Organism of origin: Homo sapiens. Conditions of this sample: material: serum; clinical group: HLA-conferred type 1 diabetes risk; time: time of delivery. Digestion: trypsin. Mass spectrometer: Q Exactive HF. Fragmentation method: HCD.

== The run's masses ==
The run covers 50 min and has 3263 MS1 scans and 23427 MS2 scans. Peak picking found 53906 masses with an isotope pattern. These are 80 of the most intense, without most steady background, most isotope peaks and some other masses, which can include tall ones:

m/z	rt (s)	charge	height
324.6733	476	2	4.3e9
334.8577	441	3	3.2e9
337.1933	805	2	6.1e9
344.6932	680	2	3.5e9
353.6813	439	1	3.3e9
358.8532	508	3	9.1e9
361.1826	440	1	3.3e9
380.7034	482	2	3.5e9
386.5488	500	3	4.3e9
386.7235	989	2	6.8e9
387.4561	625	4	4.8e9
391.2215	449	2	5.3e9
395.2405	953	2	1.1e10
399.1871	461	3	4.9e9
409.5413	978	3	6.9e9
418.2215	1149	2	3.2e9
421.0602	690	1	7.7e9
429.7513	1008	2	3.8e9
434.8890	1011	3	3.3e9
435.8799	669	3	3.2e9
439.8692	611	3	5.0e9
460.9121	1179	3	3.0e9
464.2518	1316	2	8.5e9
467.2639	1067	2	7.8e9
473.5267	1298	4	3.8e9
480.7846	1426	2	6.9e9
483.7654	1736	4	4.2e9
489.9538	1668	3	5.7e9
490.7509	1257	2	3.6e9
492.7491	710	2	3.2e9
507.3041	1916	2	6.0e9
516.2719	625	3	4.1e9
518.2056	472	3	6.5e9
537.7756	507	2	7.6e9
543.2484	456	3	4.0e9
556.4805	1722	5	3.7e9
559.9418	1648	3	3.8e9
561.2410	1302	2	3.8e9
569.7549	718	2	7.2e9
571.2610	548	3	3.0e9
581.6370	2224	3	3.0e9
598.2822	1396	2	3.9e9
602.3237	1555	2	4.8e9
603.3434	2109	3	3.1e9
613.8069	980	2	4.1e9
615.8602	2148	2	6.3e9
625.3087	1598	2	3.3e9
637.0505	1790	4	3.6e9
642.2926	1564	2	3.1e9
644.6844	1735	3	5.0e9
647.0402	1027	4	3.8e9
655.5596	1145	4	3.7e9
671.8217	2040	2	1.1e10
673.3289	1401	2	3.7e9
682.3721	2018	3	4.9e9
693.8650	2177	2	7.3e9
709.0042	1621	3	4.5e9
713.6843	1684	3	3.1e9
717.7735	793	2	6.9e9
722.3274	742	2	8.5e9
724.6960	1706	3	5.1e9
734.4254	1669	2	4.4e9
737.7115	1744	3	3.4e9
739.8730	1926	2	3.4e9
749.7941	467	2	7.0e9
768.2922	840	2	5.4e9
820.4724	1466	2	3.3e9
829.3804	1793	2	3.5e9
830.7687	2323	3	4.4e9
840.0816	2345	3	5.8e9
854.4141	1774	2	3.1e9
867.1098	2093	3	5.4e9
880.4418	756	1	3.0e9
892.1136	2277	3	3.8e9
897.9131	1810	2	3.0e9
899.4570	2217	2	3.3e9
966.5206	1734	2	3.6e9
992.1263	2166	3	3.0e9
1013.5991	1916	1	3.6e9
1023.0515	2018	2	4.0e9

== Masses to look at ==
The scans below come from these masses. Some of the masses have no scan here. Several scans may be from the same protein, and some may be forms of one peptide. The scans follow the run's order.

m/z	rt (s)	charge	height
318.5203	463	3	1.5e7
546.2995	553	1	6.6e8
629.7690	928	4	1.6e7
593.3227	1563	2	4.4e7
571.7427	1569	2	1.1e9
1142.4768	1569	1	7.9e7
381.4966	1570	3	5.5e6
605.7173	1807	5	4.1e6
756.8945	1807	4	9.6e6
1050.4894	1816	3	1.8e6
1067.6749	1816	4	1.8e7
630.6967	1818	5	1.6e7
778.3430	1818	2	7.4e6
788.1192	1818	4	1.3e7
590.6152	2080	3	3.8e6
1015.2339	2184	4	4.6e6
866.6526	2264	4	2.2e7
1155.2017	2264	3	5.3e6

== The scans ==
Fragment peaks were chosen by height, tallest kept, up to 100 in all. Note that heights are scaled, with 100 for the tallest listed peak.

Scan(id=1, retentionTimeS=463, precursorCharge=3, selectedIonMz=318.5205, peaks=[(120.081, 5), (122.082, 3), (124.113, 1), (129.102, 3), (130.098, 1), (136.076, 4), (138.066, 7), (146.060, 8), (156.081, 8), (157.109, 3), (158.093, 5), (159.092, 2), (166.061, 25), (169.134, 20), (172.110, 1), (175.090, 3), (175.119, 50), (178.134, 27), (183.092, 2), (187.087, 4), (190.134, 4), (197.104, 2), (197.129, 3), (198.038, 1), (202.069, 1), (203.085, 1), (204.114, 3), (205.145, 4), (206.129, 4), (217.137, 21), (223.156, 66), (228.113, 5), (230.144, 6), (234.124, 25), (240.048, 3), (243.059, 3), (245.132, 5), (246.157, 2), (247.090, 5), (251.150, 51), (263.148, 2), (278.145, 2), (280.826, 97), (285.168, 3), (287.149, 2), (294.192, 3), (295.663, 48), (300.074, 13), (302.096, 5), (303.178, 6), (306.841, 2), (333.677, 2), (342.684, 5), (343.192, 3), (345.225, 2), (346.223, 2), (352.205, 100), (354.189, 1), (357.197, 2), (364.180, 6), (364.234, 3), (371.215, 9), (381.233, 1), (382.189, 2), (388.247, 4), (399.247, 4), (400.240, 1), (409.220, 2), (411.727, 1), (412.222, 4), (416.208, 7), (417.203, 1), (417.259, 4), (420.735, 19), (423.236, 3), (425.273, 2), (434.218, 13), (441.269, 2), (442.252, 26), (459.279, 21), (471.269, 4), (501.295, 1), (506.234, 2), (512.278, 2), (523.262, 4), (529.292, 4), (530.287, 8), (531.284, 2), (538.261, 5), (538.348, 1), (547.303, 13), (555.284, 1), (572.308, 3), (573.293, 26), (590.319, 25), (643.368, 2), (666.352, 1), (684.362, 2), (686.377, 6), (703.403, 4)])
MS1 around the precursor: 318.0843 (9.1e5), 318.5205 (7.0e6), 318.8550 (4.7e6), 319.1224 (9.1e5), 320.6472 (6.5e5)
Suggested sequence: LHIMAGRR
Confidence in the match: 99%
From: Hemopexin (HPX, P02790)
Annotation: y1 = 175.119; y4 = 459.279; y4 2+ = 230.144; y5 = 590.319; y5 2+ = 295.663; y6 = 703.403; y6 2+ = 352.205; y7 2+ = 420.735; y7 3+ = 280.826; b2 = 251.150; b3 = 364.234; y1-H2O = 157.109; y1-NH3 = 158.093; y3-NH3 = 371.215; y4-H2O = 441.269; y4-NH3 = 442.252; y5-NH3 = 573.293; y5-NH3 2+ = 287.149; y6-NH3 = 686.377; y7-NH3 2+ = 412.222; b3-H2O = 346.223; a2 = 223.156; int(MA-CO) = 175.090; int(MA) = 203.085; int(IM-CO) = 217.137; int(IM) = 245.132; int(AGR) = 285.168; int(HIM) = 382.189; int(MAGR) = 416.208

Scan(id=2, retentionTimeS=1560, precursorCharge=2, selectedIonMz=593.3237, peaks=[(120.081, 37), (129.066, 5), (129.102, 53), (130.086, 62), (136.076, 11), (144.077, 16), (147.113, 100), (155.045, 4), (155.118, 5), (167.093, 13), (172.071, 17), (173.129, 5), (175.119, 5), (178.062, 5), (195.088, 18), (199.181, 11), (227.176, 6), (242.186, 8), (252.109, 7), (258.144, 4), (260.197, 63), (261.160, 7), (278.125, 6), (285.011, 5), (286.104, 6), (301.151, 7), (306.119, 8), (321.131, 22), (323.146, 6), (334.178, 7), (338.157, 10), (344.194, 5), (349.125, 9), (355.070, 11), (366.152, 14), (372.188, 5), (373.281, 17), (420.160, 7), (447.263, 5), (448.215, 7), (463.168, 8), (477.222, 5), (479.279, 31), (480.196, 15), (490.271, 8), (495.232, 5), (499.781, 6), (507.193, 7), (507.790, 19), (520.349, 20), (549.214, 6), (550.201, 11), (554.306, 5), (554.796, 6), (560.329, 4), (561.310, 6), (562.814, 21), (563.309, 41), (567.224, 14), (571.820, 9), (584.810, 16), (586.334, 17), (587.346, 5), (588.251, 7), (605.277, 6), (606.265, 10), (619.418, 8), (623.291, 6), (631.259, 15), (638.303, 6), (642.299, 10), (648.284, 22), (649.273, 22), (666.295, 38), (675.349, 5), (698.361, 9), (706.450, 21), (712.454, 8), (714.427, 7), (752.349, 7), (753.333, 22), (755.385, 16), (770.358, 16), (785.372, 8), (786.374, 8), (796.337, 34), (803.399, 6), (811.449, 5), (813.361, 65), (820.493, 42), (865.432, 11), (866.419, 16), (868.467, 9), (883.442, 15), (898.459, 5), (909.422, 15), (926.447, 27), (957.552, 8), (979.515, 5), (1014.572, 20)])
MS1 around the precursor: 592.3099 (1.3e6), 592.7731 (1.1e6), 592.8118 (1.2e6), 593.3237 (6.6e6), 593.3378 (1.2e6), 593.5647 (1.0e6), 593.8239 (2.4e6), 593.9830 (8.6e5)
Suggested sequence: [+43.0058]-QGHNSVFLIK
Confidence in the match: 85%
From: Hemopexin (HPX, P02790)
Annotation: y1 = 147.113; y2 = 260.197; y3 = 373.281; y4 = 520.349; y5 = 619.418; y6 = 706.450; y7 = 820.493; y8 = 957.552; y8 2+ = 479.279; y9 = 1014.572; y9 2+ = 507.790; b1 = 172.071; b3 = 366.152; b4 = 480.196; b5 = 567.224; b6 = 666.295; b7 = 813.361; b8 = 926.447; y1-H2O = 129.102; y1-NH3 = 130.086; y2-H2O = 242.186; b3-NH3 = 349.125; b4-NH3 = 463.168; b5-H2O = 549.214; b5-NH3 = 550.201; b6-H2O = 648.284; b6-NH3 = 649.273; b7-NH3 = 796.337; b8-NH3 = 909.422; a1 = 144.077; a3 = 338.157; a6 = 638.303; a7 = 785.372; a8 = 898.459; parent-NH3 2+ = 584.810; int(GH-CO) = 167.093; int(GH) = 195.088; int(LI-CO) = 199.181; int(LI) = 227.176; int(HN) = 252.109; int(FL) = 261.160; int(NSV) = 301.151; int(SVF) = 334.178; int(SVFL) = 447.263; Imm-F = 120.081; a7 isotope = 786.374

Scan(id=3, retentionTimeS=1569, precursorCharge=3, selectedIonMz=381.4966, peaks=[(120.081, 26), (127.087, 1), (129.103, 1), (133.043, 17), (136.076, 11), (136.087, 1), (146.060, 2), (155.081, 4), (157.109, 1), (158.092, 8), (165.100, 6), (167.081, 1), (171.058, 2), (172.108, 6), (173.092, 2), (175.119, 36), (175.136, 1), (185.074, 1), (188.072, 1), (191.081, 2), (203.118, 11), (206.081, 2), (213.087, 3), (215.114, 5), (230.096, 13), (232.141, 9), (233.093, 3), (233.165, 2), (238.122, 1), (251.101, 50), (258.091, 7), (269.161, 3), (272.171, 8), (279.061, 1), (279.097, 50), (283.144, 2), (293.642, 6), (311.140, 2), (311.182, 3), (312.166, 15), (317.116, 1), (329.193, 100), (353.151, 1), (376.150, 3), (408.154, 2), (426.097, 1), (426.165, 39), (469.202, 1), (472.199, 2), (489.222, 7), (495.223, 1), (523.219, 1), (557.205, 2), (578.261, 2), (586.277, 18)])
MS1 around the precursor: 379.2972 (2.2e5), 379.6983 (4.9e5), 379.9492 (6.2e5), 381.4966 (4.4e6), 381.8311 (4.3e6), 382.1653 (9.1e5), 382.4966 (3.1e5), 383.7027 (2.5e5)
Suggested sequence: DYFMPC[+57.0215]PGR
Confidence in the match: 99%
From: Hemopexin (HPX, P02790)
Annotation: y1 = 175.119; y2 = 232.141; y3 = 329.193; y3 2+ = 165.100; y4 = 489.222; y5 = 586.277; y5 2+ = 293.642; b2 = 279.097; b3 = 426.165; b4 = 557.205; y1-H2O = 157.109; y1-NH3 = 158.092; y2-NH3 = 215.114; y3-H2O = 311.182; y3-NH3 = 312.166; y4-NH3 = 472.199; b3-H2O = 408.154; a2 = 251.101; int(PG-CO) = 127.087; int(PG) = 155.081; int(PC[+57.0215]-CO) = 230.096; int(PC[+57.0215]) = 258.091; int(YF-CO) = 283.144; int(YF) = 311.140; Imm-F = 120.081; Imm-C(cam) = 133.043; Imm-Y = 136.076

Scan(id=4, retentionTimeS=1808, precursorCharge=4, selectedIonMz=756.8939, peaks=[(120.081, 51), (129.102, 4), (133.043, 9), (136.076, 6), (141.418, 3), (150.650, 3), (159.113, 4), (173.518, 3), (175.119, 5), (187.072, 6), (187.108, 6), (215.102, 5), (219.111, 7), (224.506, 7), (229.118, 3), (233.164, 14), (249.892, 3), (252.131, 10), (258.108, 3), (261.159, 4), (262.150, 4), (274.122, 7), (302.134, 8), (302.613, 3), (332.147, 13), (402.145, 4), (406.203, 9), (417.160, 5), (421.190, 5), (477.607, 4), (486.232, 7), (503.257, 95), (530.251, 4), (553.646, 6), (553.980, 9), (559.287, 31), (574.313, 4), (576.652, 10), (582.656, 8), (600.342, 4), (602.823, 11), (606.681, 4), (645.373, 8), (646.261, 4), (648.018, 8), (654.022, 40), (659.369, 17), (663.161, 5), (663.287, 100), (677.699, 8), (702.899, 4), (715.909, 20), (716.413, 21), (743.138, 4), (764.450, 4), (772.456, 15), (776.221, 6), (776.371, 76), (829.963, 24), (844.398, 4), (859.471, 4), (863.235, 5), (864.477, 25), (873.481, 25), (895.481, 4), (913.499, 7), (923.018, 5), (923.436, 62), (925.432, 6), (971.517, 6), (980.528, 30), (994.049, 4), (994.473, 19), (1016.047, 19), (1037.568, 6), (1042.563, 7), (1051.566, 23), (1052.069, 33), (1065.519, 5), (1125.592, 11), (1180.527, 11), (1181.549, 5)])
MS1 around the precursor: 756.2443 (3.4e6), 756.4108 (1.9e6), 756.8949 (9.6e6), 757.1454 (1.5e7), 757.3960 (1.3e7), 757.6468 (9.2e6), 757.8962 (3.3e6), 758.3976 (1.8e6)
Suggested sequence: RLEKEVGTPHGIILDSVDAAFIC[+57.0215]PGSSR
Confidence in the match: 99%
From: Hemopexin (HPX, P02790)
Annotation: y1 = 175.119; y2 = 262.150; y4 = 406.203; y5 = 503.257; y5 2+ = 252.131; y6 = 663.287; y6 2+ = 332.147; y7 = 776.371; y8 = 923.436; y9 = 994.473; y10 = 1065.519; b10 2+ = 574.313; b11 2+ = 602.823; b12 2+ = 659.369; b13 2+ = 715.909; b13 3+ = 477.607; b14 2+ = 772.456; b15 2+ = 829.963; b15 3+ = 553.646; b16 2+ = 873.481; b16 3+ = 582.656; b17 2+ = 923.018; b18 2+ = 980.528; b18 3+ = 654.022; b19 2+ = 1016.047; b19 3+ = 677.699; b20 2+ = 1051.566; y5-NH3 = 486.232; y6-NH3 = 646.261; b16-H2O 2+ = 864.477; b18-H2O 2+ = 971.517; b20-H2O 2+ = 1042.563; int(SV-CO) = 159.113; int(DA) = 187.072; int(SV) = 187.108; int(VD) = 215.102; int(AF) = 219.111; int(EV) = 229.118; int(FI-CO) = 233.164; int(DAA) = 258.108; int(FI) = 261.159; int(IC[+57.0215]) = 274.122; int(DSV) = 302.134; int(C[+57.0215]PGS) = 402.145; int(DSVD) = 417.160; int(FIC[+57.0215]) = 421.190; Imm-F = 120.081; Imm-C(cam) = 133.043; b15 3+ isotope = 553.980; b13 2+ isotope = 716.413; b20 2+ isotope = 1052.069

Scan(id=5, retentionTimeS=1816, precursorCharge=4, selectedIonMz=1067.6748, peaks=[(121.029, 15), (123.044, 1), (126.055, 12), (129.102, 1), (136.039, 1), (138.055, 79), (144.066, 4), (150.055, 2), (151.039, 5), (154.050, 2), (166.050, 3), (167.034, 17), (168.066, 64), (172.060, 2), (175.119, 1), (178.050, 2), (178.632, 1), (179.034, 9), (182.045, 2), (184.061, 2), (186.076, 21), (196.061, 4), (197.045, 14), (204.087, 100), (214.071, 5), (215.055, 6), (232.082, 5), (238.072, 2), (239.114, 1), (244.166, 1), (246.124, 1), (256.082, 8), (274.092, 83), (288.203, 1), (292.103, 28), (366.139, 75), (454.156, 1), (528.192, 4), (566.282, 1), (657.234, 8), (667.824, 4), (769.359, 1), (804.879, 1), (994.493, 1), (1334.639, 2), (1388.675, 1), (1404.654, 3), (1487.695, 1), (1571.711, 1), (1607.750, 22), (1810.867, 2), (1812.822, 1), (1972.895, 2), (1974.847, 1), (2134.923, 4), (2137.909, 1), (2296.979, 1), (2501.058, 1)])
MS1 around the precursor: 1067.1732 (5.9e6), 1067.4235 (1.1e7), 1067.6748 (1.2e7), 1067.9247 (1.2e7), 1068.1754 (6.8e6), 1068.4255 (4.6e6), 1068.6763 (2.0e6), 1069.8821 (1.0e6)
Suggested sequence: SWPAVGN[+2861.0001]C[+57.0215]SSALR picked at isotope +2
Confidence in the match: 90%
From: Hemopexin (HPX, P02790)
Annotation: y1 = 175.119; y2 = 288.203; y11 2+ = 566.282; a2 = 246.124; ox HexNAc fragment = 138.055; ox HexNAc fragment = 144.066; ox HexNAc-2H2O = 168.066; ox HexNAc-H2O = 186.076; ox HexNAc = 204.087; ox NeuAc-H2O = 274.092; ox NeuAc = 292.103; ox HexHexNAc = 366.139; ox Hex2HexNAc = 528.192; ox HexHexNAcNeuAc = 657.234; Y0 = 1404.654; Y1 = 1607.750; Y3 = 1972.895; Y4 = 2134.923; Y5 = 2296.979

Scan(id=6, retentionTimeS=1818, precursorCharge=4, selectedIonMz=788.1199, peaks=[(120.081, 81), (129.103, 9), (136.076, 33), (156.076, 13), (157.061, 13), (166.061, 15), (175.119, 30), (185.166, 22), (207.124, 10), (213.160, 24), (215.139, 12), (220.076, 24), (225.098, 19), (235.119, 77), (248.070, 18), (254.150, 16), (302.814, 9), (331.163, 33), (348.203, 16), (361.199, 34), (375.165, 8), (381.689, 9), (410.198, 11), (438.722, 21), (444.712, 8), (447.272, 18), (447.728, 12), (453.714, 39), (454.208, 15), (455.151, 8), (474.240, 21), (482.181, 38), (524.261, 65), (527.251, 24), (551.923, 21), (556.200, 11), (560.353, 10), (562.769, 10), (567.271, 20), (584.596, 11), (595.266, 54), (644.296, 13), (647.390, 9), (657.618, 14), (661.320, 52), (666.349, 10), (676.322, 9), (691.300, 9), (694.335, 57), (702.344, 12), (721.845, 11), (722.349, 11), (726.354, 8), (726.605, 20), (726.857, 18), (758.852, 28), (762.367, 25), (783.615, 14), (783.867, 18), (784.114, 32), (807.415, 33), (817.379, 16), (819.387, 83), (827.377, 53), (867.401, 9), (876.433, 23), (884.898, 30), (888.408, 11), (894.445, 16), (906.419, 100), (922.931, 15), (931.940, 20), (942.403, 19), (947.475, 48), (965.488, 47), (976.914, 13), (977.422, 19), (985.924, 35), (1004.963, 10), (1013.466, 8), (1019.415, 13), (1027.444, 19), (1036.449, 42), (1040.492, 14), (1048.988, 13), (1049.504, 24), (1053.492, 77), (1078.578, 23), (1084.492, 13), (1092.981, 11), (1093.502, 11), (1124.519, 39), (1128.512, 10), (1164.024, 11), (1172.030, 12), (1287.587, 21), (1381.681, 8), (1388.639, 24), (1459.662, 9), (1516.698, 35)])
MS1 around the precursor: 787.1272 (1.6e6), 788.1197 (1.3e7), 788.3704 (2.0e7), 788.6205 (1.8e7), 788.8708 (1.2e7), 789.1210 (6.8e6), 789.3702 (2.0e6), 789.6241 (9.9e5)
Suggested sequence: C[+57.0215]SPHLVLSALTSDN[+0.9840]HGATYAFSGTHYWR
Confidence in the match: 98%
From: Hemopexin (HPX, P02790)
Annotation: y1 = 175.119; y2 = 361.199; y3 = 524.261; y4 = 661.320; y4 2+ = 331.163; y5 = 762.367; y5 2+ = 381.689; y6 = 819.387; y6 2+ = 410.198; y7 = 906.419; y7 2+ = 453.714; y7 3+ = 302.814; y8 = 1053.492; y8 2+ = 527.251; y9 = 1124.519; y9 2+ = 562.769; y10 = 1287.587; y10 2+ = 644.296; y11 = 1388.639; y12 = 1459.662; y13 = 1516.698; y13 2+ = 758.852; y14 2+ = 827.377; y14 3+ = 551.923; y15 2+ = 884.898; y16 2+ = 942.403; y17 2+ = 985.924; y17 3+ = 657.618; y18 2+ = 1036.449; y18 3+ = 691.300; y19 2+ = 1092.981; y20 2+ = 1128.512; y21 2+ = 1172.030; y26 4+ = 726.354; b2 = 248.070; b4 = 482.181; b5 = 595.266; b6 = 694.335; b7 = 807.415; b8 = 894.445; b8 2+ = 447.728; b9 = 965.488; b10 = 1078.578; b13 = 1381.681; b15 2+ = 817.379; b18 2+ = 931.940; b19 2+ = 1013.466; b20 2+ = 1048.988; y7-H2O = 888.408; y7-H2O 2+ = 444.712; y17-H2O 2+ = 976.914; y17-NH3 2+ = 977.422; y18-H2O 2+ = 1027.444; b6-H2O = 676.322; b8-H2O = 876.433; b8-H2O 2+ = 438.722; b9-H2O = 947.475; b9-H2O 2+ = 474.240; b18-H2O 2+ = 922.931; b19-NH3 2+ = 1004.963; a2 = 220.076; a5 = 567.271; parent-H2O 4+ = 783.615; parent-NH3 4+ = 783.867; int(LV-CO) = 185.166; int(PH-CO) = 207.124; int(LV) = 213.160; int(LT) = 215.139; int(PH) = 235.119; int(PHL) = 348.203; int(PHLV) = 447.272; int(SDN[+0.9840]H) = 455.151; int(PHLVL) = 560.353; int(PHLVLS) = 647.390; Imm-F = 120.081; Imm-Y = 136.076; y26 4+ isotope = 726.605; y26 4+ 2nd isotope = 726.857; parent-NH3 4+ isotope = 784.114

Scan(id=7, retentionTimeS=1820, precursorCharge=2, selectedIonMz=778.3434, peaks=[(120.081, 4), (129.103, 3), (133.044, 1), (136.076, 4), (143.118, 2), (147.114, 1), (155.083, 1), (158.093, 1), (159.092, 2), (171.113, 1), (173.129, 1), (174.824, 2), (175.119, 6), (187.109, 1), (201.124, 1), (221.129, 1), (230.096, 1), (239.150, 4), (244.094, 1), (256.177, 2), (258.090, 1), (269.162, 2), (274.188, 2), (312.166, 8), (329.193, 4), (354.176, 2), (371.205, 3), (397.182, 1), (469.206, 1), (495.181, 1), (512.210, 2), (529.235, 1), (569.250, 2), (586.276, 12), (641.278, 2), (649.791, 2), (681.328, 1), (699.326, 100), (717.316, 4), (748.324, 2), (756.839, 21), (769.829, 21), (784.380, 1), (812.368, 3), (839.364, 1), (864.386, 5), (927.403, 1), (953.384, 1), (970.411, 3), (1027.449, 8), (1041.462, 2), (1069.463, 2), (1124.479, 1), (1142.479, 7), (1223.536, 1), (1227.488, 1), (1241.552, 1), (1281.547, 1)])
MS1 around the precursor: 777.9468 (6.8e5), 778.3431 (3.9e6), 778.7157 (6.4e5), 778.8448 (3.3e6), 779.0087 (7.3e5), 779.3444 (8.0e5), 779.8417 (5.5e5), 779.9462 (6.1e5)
Relative to scan 3, the neutral mass is about 413.20 Da heavier. Recurring here: that scan's y1, y3 and y5. Shifted by that mass: that scan's b3 to 839.364 (b6 here), b4 to 970.411 (b7 here).
Suggested sequence: [+43.0058]-DVRDYFMPC[+57.0215]PGR
Confidence in the match: 85%
From: Hemopexin (HPX, P02790)
Annotation: y1 = 175.119; y3 = 329.193; y5 = 586.276; y6 = 717.316; y7 = 864.386; y8 = 1027.449; y9 = 1142.479; y10 2+ = 649.791; y11 2+ = 699.326; b4 = 529.235; b6 = 839.364; b7 = 970.411; b9 = 1227.488; y1-NH3 = 158.093; y3-NH3 = 312.166; y5-NH3 = 569.250; y10-NH3 = 1281.547; y10-NH3 2+ = 641.278; b3-NH3 = 397.182; b4-NH3 = 512.210; b7-NH3 = 953.384; parent-NH3 2+ = 769.829; int(PG) = 155.083; int(PC[+57.0215]-CO) = 230.096; int(VR) = 256.177; int(PC[+57.0215]) = 258.090; int(VRD) = 371.205; Imm-F = 120.081; Imm-C(cam) = 133.044; Imm-Y = 136.076

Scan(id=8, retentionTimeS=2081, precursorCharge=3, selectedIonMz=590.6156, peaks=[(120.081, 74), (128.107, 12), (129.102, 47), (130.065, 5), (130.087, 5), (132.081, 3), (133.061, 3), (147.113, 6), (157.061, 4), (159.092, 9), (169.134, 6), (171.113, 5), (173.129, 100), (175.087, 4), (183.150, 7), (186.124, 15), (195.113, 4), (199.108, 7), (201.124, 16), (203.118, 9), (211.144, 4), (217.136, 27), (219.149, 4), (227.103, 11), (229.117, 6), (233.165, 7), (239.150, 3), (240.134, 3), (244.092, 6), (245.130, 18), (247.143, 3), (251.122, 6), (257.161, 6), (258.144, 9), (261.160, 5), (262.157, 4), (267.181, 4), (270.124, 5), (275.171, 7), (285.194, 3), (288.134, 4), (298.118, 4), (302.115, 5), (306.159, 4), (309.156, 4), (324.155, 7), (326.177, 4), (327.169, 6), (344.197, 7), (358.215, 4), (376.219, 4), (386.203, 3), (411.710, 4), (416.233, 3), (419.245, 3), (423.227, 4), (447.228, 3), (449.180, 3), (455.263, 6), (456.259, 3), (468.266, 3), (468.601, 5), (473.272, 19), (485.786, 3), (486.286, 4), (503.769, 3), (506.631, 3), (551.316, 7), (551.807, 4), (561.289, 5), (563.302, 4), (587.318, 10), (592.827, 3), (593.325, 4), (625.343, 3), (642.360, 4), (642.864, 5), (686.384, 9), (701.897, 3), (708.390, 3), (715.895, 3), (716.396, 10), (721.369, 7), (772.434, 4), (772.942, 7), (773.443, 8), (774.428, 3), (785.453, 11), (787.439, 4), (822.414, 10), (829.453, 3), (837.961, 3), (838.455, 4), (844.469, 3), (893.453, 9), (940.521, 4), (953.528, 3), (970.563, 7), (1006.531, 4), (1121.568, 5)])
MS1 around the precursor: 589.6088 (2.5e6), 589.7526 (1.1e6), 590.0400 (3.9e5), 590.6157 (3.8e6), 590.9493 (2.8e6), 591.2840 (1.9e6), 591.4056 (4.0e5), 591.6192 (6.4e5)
Suggested sequence: EWFWDLATGTMKER
Confidence in the match: 90%
From: Hemopexin (HPX, P02790)
Annotation: y4 = 563.302; y6 = 721.369; y7 = 822.414; y7 2+ = 411.710; y8 = 893.453; y8 2+ = 447.228; y9 = 1006.531; y9 2+ = 503.769; y10 = 1121.568; y10 2+ = 561.289; b2-H2O = 298.118; a2 = 288.134; Imm-F = 120.081; Imm-W = 159.092

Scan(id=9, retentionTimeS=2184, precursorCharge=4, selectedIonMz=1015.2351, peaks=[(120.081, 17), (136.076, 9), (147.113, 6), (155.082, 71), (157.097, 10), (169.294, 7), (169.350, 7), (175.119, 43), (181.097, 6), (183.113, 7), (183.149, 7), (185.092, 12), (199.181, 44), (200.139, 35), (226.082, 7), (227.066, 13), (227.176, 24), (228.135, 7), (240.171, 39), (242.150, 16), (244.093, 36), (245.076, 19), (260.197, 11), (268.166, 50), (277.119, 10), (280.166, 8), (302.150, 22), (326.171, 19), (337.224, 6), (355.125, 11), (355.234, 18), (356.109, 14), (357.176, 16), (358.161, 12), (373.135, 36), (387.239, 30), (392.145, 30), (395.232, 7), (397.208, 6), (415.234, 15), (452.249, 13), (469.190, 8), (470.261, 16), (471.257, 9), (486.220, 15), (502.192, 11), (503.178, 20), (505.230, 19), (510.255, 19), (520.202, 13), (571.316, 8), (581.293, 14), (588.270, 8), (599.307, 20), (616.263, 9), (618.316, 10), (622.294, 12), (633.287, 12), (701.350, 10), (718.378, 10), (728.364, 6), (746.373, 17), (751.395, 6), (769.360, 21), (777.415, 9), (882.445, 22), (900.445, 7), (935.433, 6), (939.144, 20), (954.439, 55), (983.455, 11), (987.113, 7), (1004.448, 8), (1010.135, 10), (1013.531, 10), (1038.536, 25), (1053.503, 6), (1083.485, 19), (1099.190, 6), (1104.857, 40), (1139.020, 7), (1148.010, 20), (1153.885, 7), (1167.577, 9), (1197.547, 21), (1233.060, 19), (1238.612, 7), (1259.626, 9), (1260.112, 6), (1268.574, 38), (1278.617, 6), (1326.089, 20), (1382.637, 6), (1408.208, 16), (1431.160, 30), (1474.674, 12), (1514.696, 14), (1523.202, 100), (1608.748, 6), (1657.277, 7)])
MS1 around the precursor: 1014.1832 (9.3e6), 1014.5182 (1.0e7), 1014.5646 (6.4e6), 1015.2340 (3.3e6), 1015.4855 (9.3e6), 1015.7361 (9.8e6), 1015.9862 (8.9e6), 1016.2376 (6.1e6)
Suggested sequence: LLQDEFPGIPSPLDAAVEC[+57.0215]HRGEC[+57.0215]QAEGVLFFQGDR
Confidence in the match: 99%
From: Hemopexin (HPX, P02790)
Annotation: y1 = 175.119; y5 = 622.294; y6 = 769.360; y7 = 882.445; y9 = 1038.536; y10 = 1167.577; y11 = 1238.612; y18 2+ = 1083.485; y19 2+ = 1148.010; y20 2+ = 1197.547; y21 2+ = 1233.060; y22 2+ = 1268.574; y23 2+ = 1326.089; y24 2+ = 1382.637; y25 2+ = 1431.160; y25 3+ = 954.439; y26 2+ = 1474.674; y26 3+ = 983.455; y27 2+ = 1523.202; y28 3+ = 1053.503; y30 3+ = 1104.857; y31 3+ = 1153.885; b2 = 227.176; b3 = 355.234; b4 = 470.261; b5 = 599.307; b6 = 746.373; b8 = 900.445; b9 = 1013.531; y27-NH3 2+ = 1514.696; b3-H2O = 337.224; b4-H2O = 452.249; b5-H2O = 581.293; b6-H2O = 728.364; a2 = 199.181; a6 = 718.378; int(PG) = 155.082; int(GV) = 157.097; int(PS) = 185.092; int(DE-H2O) = 227.066; int(LQ) = 242.150; int(QD) = 244.093; int(DE) = 245.076; int(PGI) = 268.166; int(EF) = 277.119; int(FPG) = 302.150; int(PLD) = 326.171; int(QDE-H2O) = 355.125; int(LQD) = 357.176; int(QDE) = 373.135; int(DEF) = 392.145; int(IPSP) = 395.232; int(PLDA) = 397.208; int(FPGI) = 415.234; int(LQDE) = 486.220; int(PSPLD) = 510.255; int(QDEF) = 520.202; Imm-F = 120.081

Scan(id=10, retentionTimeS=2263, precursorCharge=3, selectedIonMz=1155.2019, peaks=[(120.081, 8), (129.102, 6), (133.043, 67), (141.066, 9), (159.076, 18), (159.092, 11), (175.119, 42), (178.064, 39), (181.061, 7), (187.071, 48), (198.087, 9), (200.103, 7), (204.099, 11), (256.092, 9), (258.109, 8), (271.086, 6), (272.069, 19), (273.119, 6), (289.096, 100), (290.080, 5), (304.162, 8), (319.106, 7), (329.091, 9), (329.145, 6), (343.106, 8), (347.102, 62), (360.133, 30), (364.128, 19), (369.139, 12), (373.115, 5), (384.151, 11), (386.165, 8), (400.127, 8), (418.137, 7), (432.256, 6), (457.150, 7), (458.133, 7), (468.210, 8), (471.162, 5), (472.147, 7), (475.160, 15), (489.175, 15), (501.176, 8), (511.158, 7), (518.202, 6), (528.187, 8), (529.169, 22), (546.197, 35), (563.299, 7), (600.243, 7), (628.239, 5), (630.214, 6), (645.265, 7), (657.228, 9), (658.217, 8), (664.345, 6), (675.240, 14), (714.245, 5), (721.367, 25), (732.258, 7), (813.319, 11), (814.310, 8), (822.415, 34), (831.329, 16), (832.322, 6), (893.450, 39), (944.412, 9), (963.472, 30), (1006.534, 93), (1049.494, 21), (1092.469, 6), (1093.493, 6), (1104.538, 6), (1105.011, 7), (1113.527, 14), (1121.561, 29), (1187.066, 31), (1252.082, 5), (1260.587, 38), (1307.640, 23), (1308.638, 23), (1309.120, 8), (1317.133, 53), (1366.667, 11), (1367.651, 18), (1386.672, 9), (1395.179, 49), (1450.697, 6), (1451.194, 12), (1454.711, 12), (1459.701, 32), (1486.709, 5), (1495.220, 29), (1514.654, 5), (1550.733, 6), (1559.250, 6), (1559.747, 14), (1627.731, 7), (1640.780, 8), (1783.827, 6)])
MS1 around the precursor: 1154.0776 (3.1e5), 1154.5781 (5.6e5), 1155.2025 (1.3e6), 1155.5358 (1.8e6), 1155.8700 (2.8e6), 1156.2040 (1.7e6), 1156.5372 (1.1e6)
Compared with scan 8, this peptide measures about 1693.76 Da heavier. The peaks in common include that scan's y4, y6, y7, y8, y9 and y10.
Suggested sequence: GEC[+57.0215]QAEGVLFFQGDREWFWDLATGTMKER
Confidence in the match: 99%
From: Hemopexin (HPX, P02790)
Annotation: y1 = 175.119; y2 = 304.162; y3 = 432.256; y4 = 563.299; y5 = 664.345; y6 = 721.367; y7 = 822.415; y8 = 893.450; y9 = 1006.534; y10 = 1121.561; y11 = 1307.640; y12 = 1454.711; y13 = 1640.780; y15 2+ = 963.472; y17 2+ = 1049.494; y18 2+ = 1113.527; y19 2+ = 1187.066; y20 2+ = 1260.587; y21 2+ = 1317.133; y22 2+ = 1366.667; y23 2+ = 1395.179; y24 2+ = 1459.701; y25 2+ = 1495.220; y26 2+ = 1559.250; b2 = 187.071; b3 = 347.102; b4 = 475.160; b5 = 546.197; b6 = 675.240; b7 = 732.258; b8 = 831.329; b9 = 944.412; y10-NH3 = 1104.538; y18-NH3 2+ = 1105.011; y20-NH3 2+ = 1252.082; y23-NH3 2+ = 1386.672; y24-H2O 2+ = 1450.697; y24-NH3 2+ = 1451.194; y25-NH3 2+ = 1486.709; y26-NH3 2+ = 1550.733; b3-H2O = 329.091; b4-H2O = 457.150; b4-NH3 = 458.133; b5-H2O = 528.187; b5-NH3 = 529.169; b6-H2O = 657.228; b6-NH3 = 658.217; b7-H2O = 714.245; b8-H2O = 813.319; b8-NH3 = 814.310; a2 = 159.076; a3 = 319.106; a5 = 518.202; int(QA) = 200.103; int(AEG) = 258.109; int(EC[+57.0215]-H2O) = 272.069; int(C[+57.0215]Q) = 289.096; int(EC[+57.0215]) = 290.080; int(QAE) = 329.145; int(C[+57.0215]QA) = 360.133; int(QAEG) = 386.165; int(EC[+57.0215]Q-H2O) = 400.127; int(EC[+57.0215]Q) = 418.137; int(EC[+57.0215]QA) = 489.175; Imm-F = 120.081; Imm-C(cam) = 133.043; Imm-W = 159.092; y11 isotope = 1308.638; y26 2+ isotope = 1559.747

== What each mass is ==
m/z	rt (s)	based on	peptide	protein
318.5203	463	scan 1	LHIMAGRR	HPX
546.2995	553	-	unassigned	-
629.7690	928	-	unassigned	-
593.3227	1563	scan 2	[+43.0058]-QGHNSVFLIK	HPX
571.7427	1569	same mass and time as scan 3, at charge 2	DYFMPC[+57.0215]PGR	HPX
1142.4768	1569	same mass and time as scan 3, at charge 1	DYFMPC[+57.0215]PGR	HPX
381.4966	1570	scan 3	DYFMPC[+57.0215]PGR	HPX
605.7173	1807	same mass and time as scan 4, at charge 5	RLEKEVGTPHGIILDSVDAAFIC[+57.0215]PGSSR	HPX
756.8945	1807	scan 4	RLEKEVGTPHGIILDSVDAAFIC[+57.0215]PGSSR	HPX
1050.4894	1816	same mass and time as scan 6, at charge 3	C[+57.0215]SPHLVLSALTSDN[+0.9840]HGATYAFSGTHYWR	HPX
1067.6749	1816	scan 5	SWPAVGN[+2861.0001]C[+57.0215]SSALR picked at isotope +2	HPX
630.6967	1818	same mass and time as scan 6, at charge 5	C[+57.0215]SPHLVLSALTSDN[+0.9840]HGATYAFSGTHYWR	HPX
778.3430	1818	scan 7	[+43.0058]-DVRDYFMPC[+57.0215]PGR	HPX
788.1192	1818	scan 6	C[+57.0215]SPHLVLSALTSDN[+0.9840]HGATYAFSGTHYWR	HPX
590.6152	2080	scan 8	EWFWDLATGTMKER	HPX
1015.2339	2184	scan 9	LLQDEFPGIPSPLDAAVEC[+57.0215]HRGEC[+57.0215]QAEGVLFFQGDR	HPX
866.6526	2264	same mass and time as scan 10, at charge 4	GEC[+57.0215]QAEGVLFFQGDREWFWDLATGTMKER	HPX
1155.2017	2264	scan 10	GEC[+57.0215]QAEGVLFFQGDREWFWDLATGTMKER	HPX

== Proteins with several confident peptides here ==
- Scans 1, 2, 3, 4, 5, 6, 7, 8, 9 and 10: 10 peptides of Hemopexin (HPX, P02790). These scans cover residues 103-112, 131-193, 223-234, 257-284 and 344-379 of its 462 residues.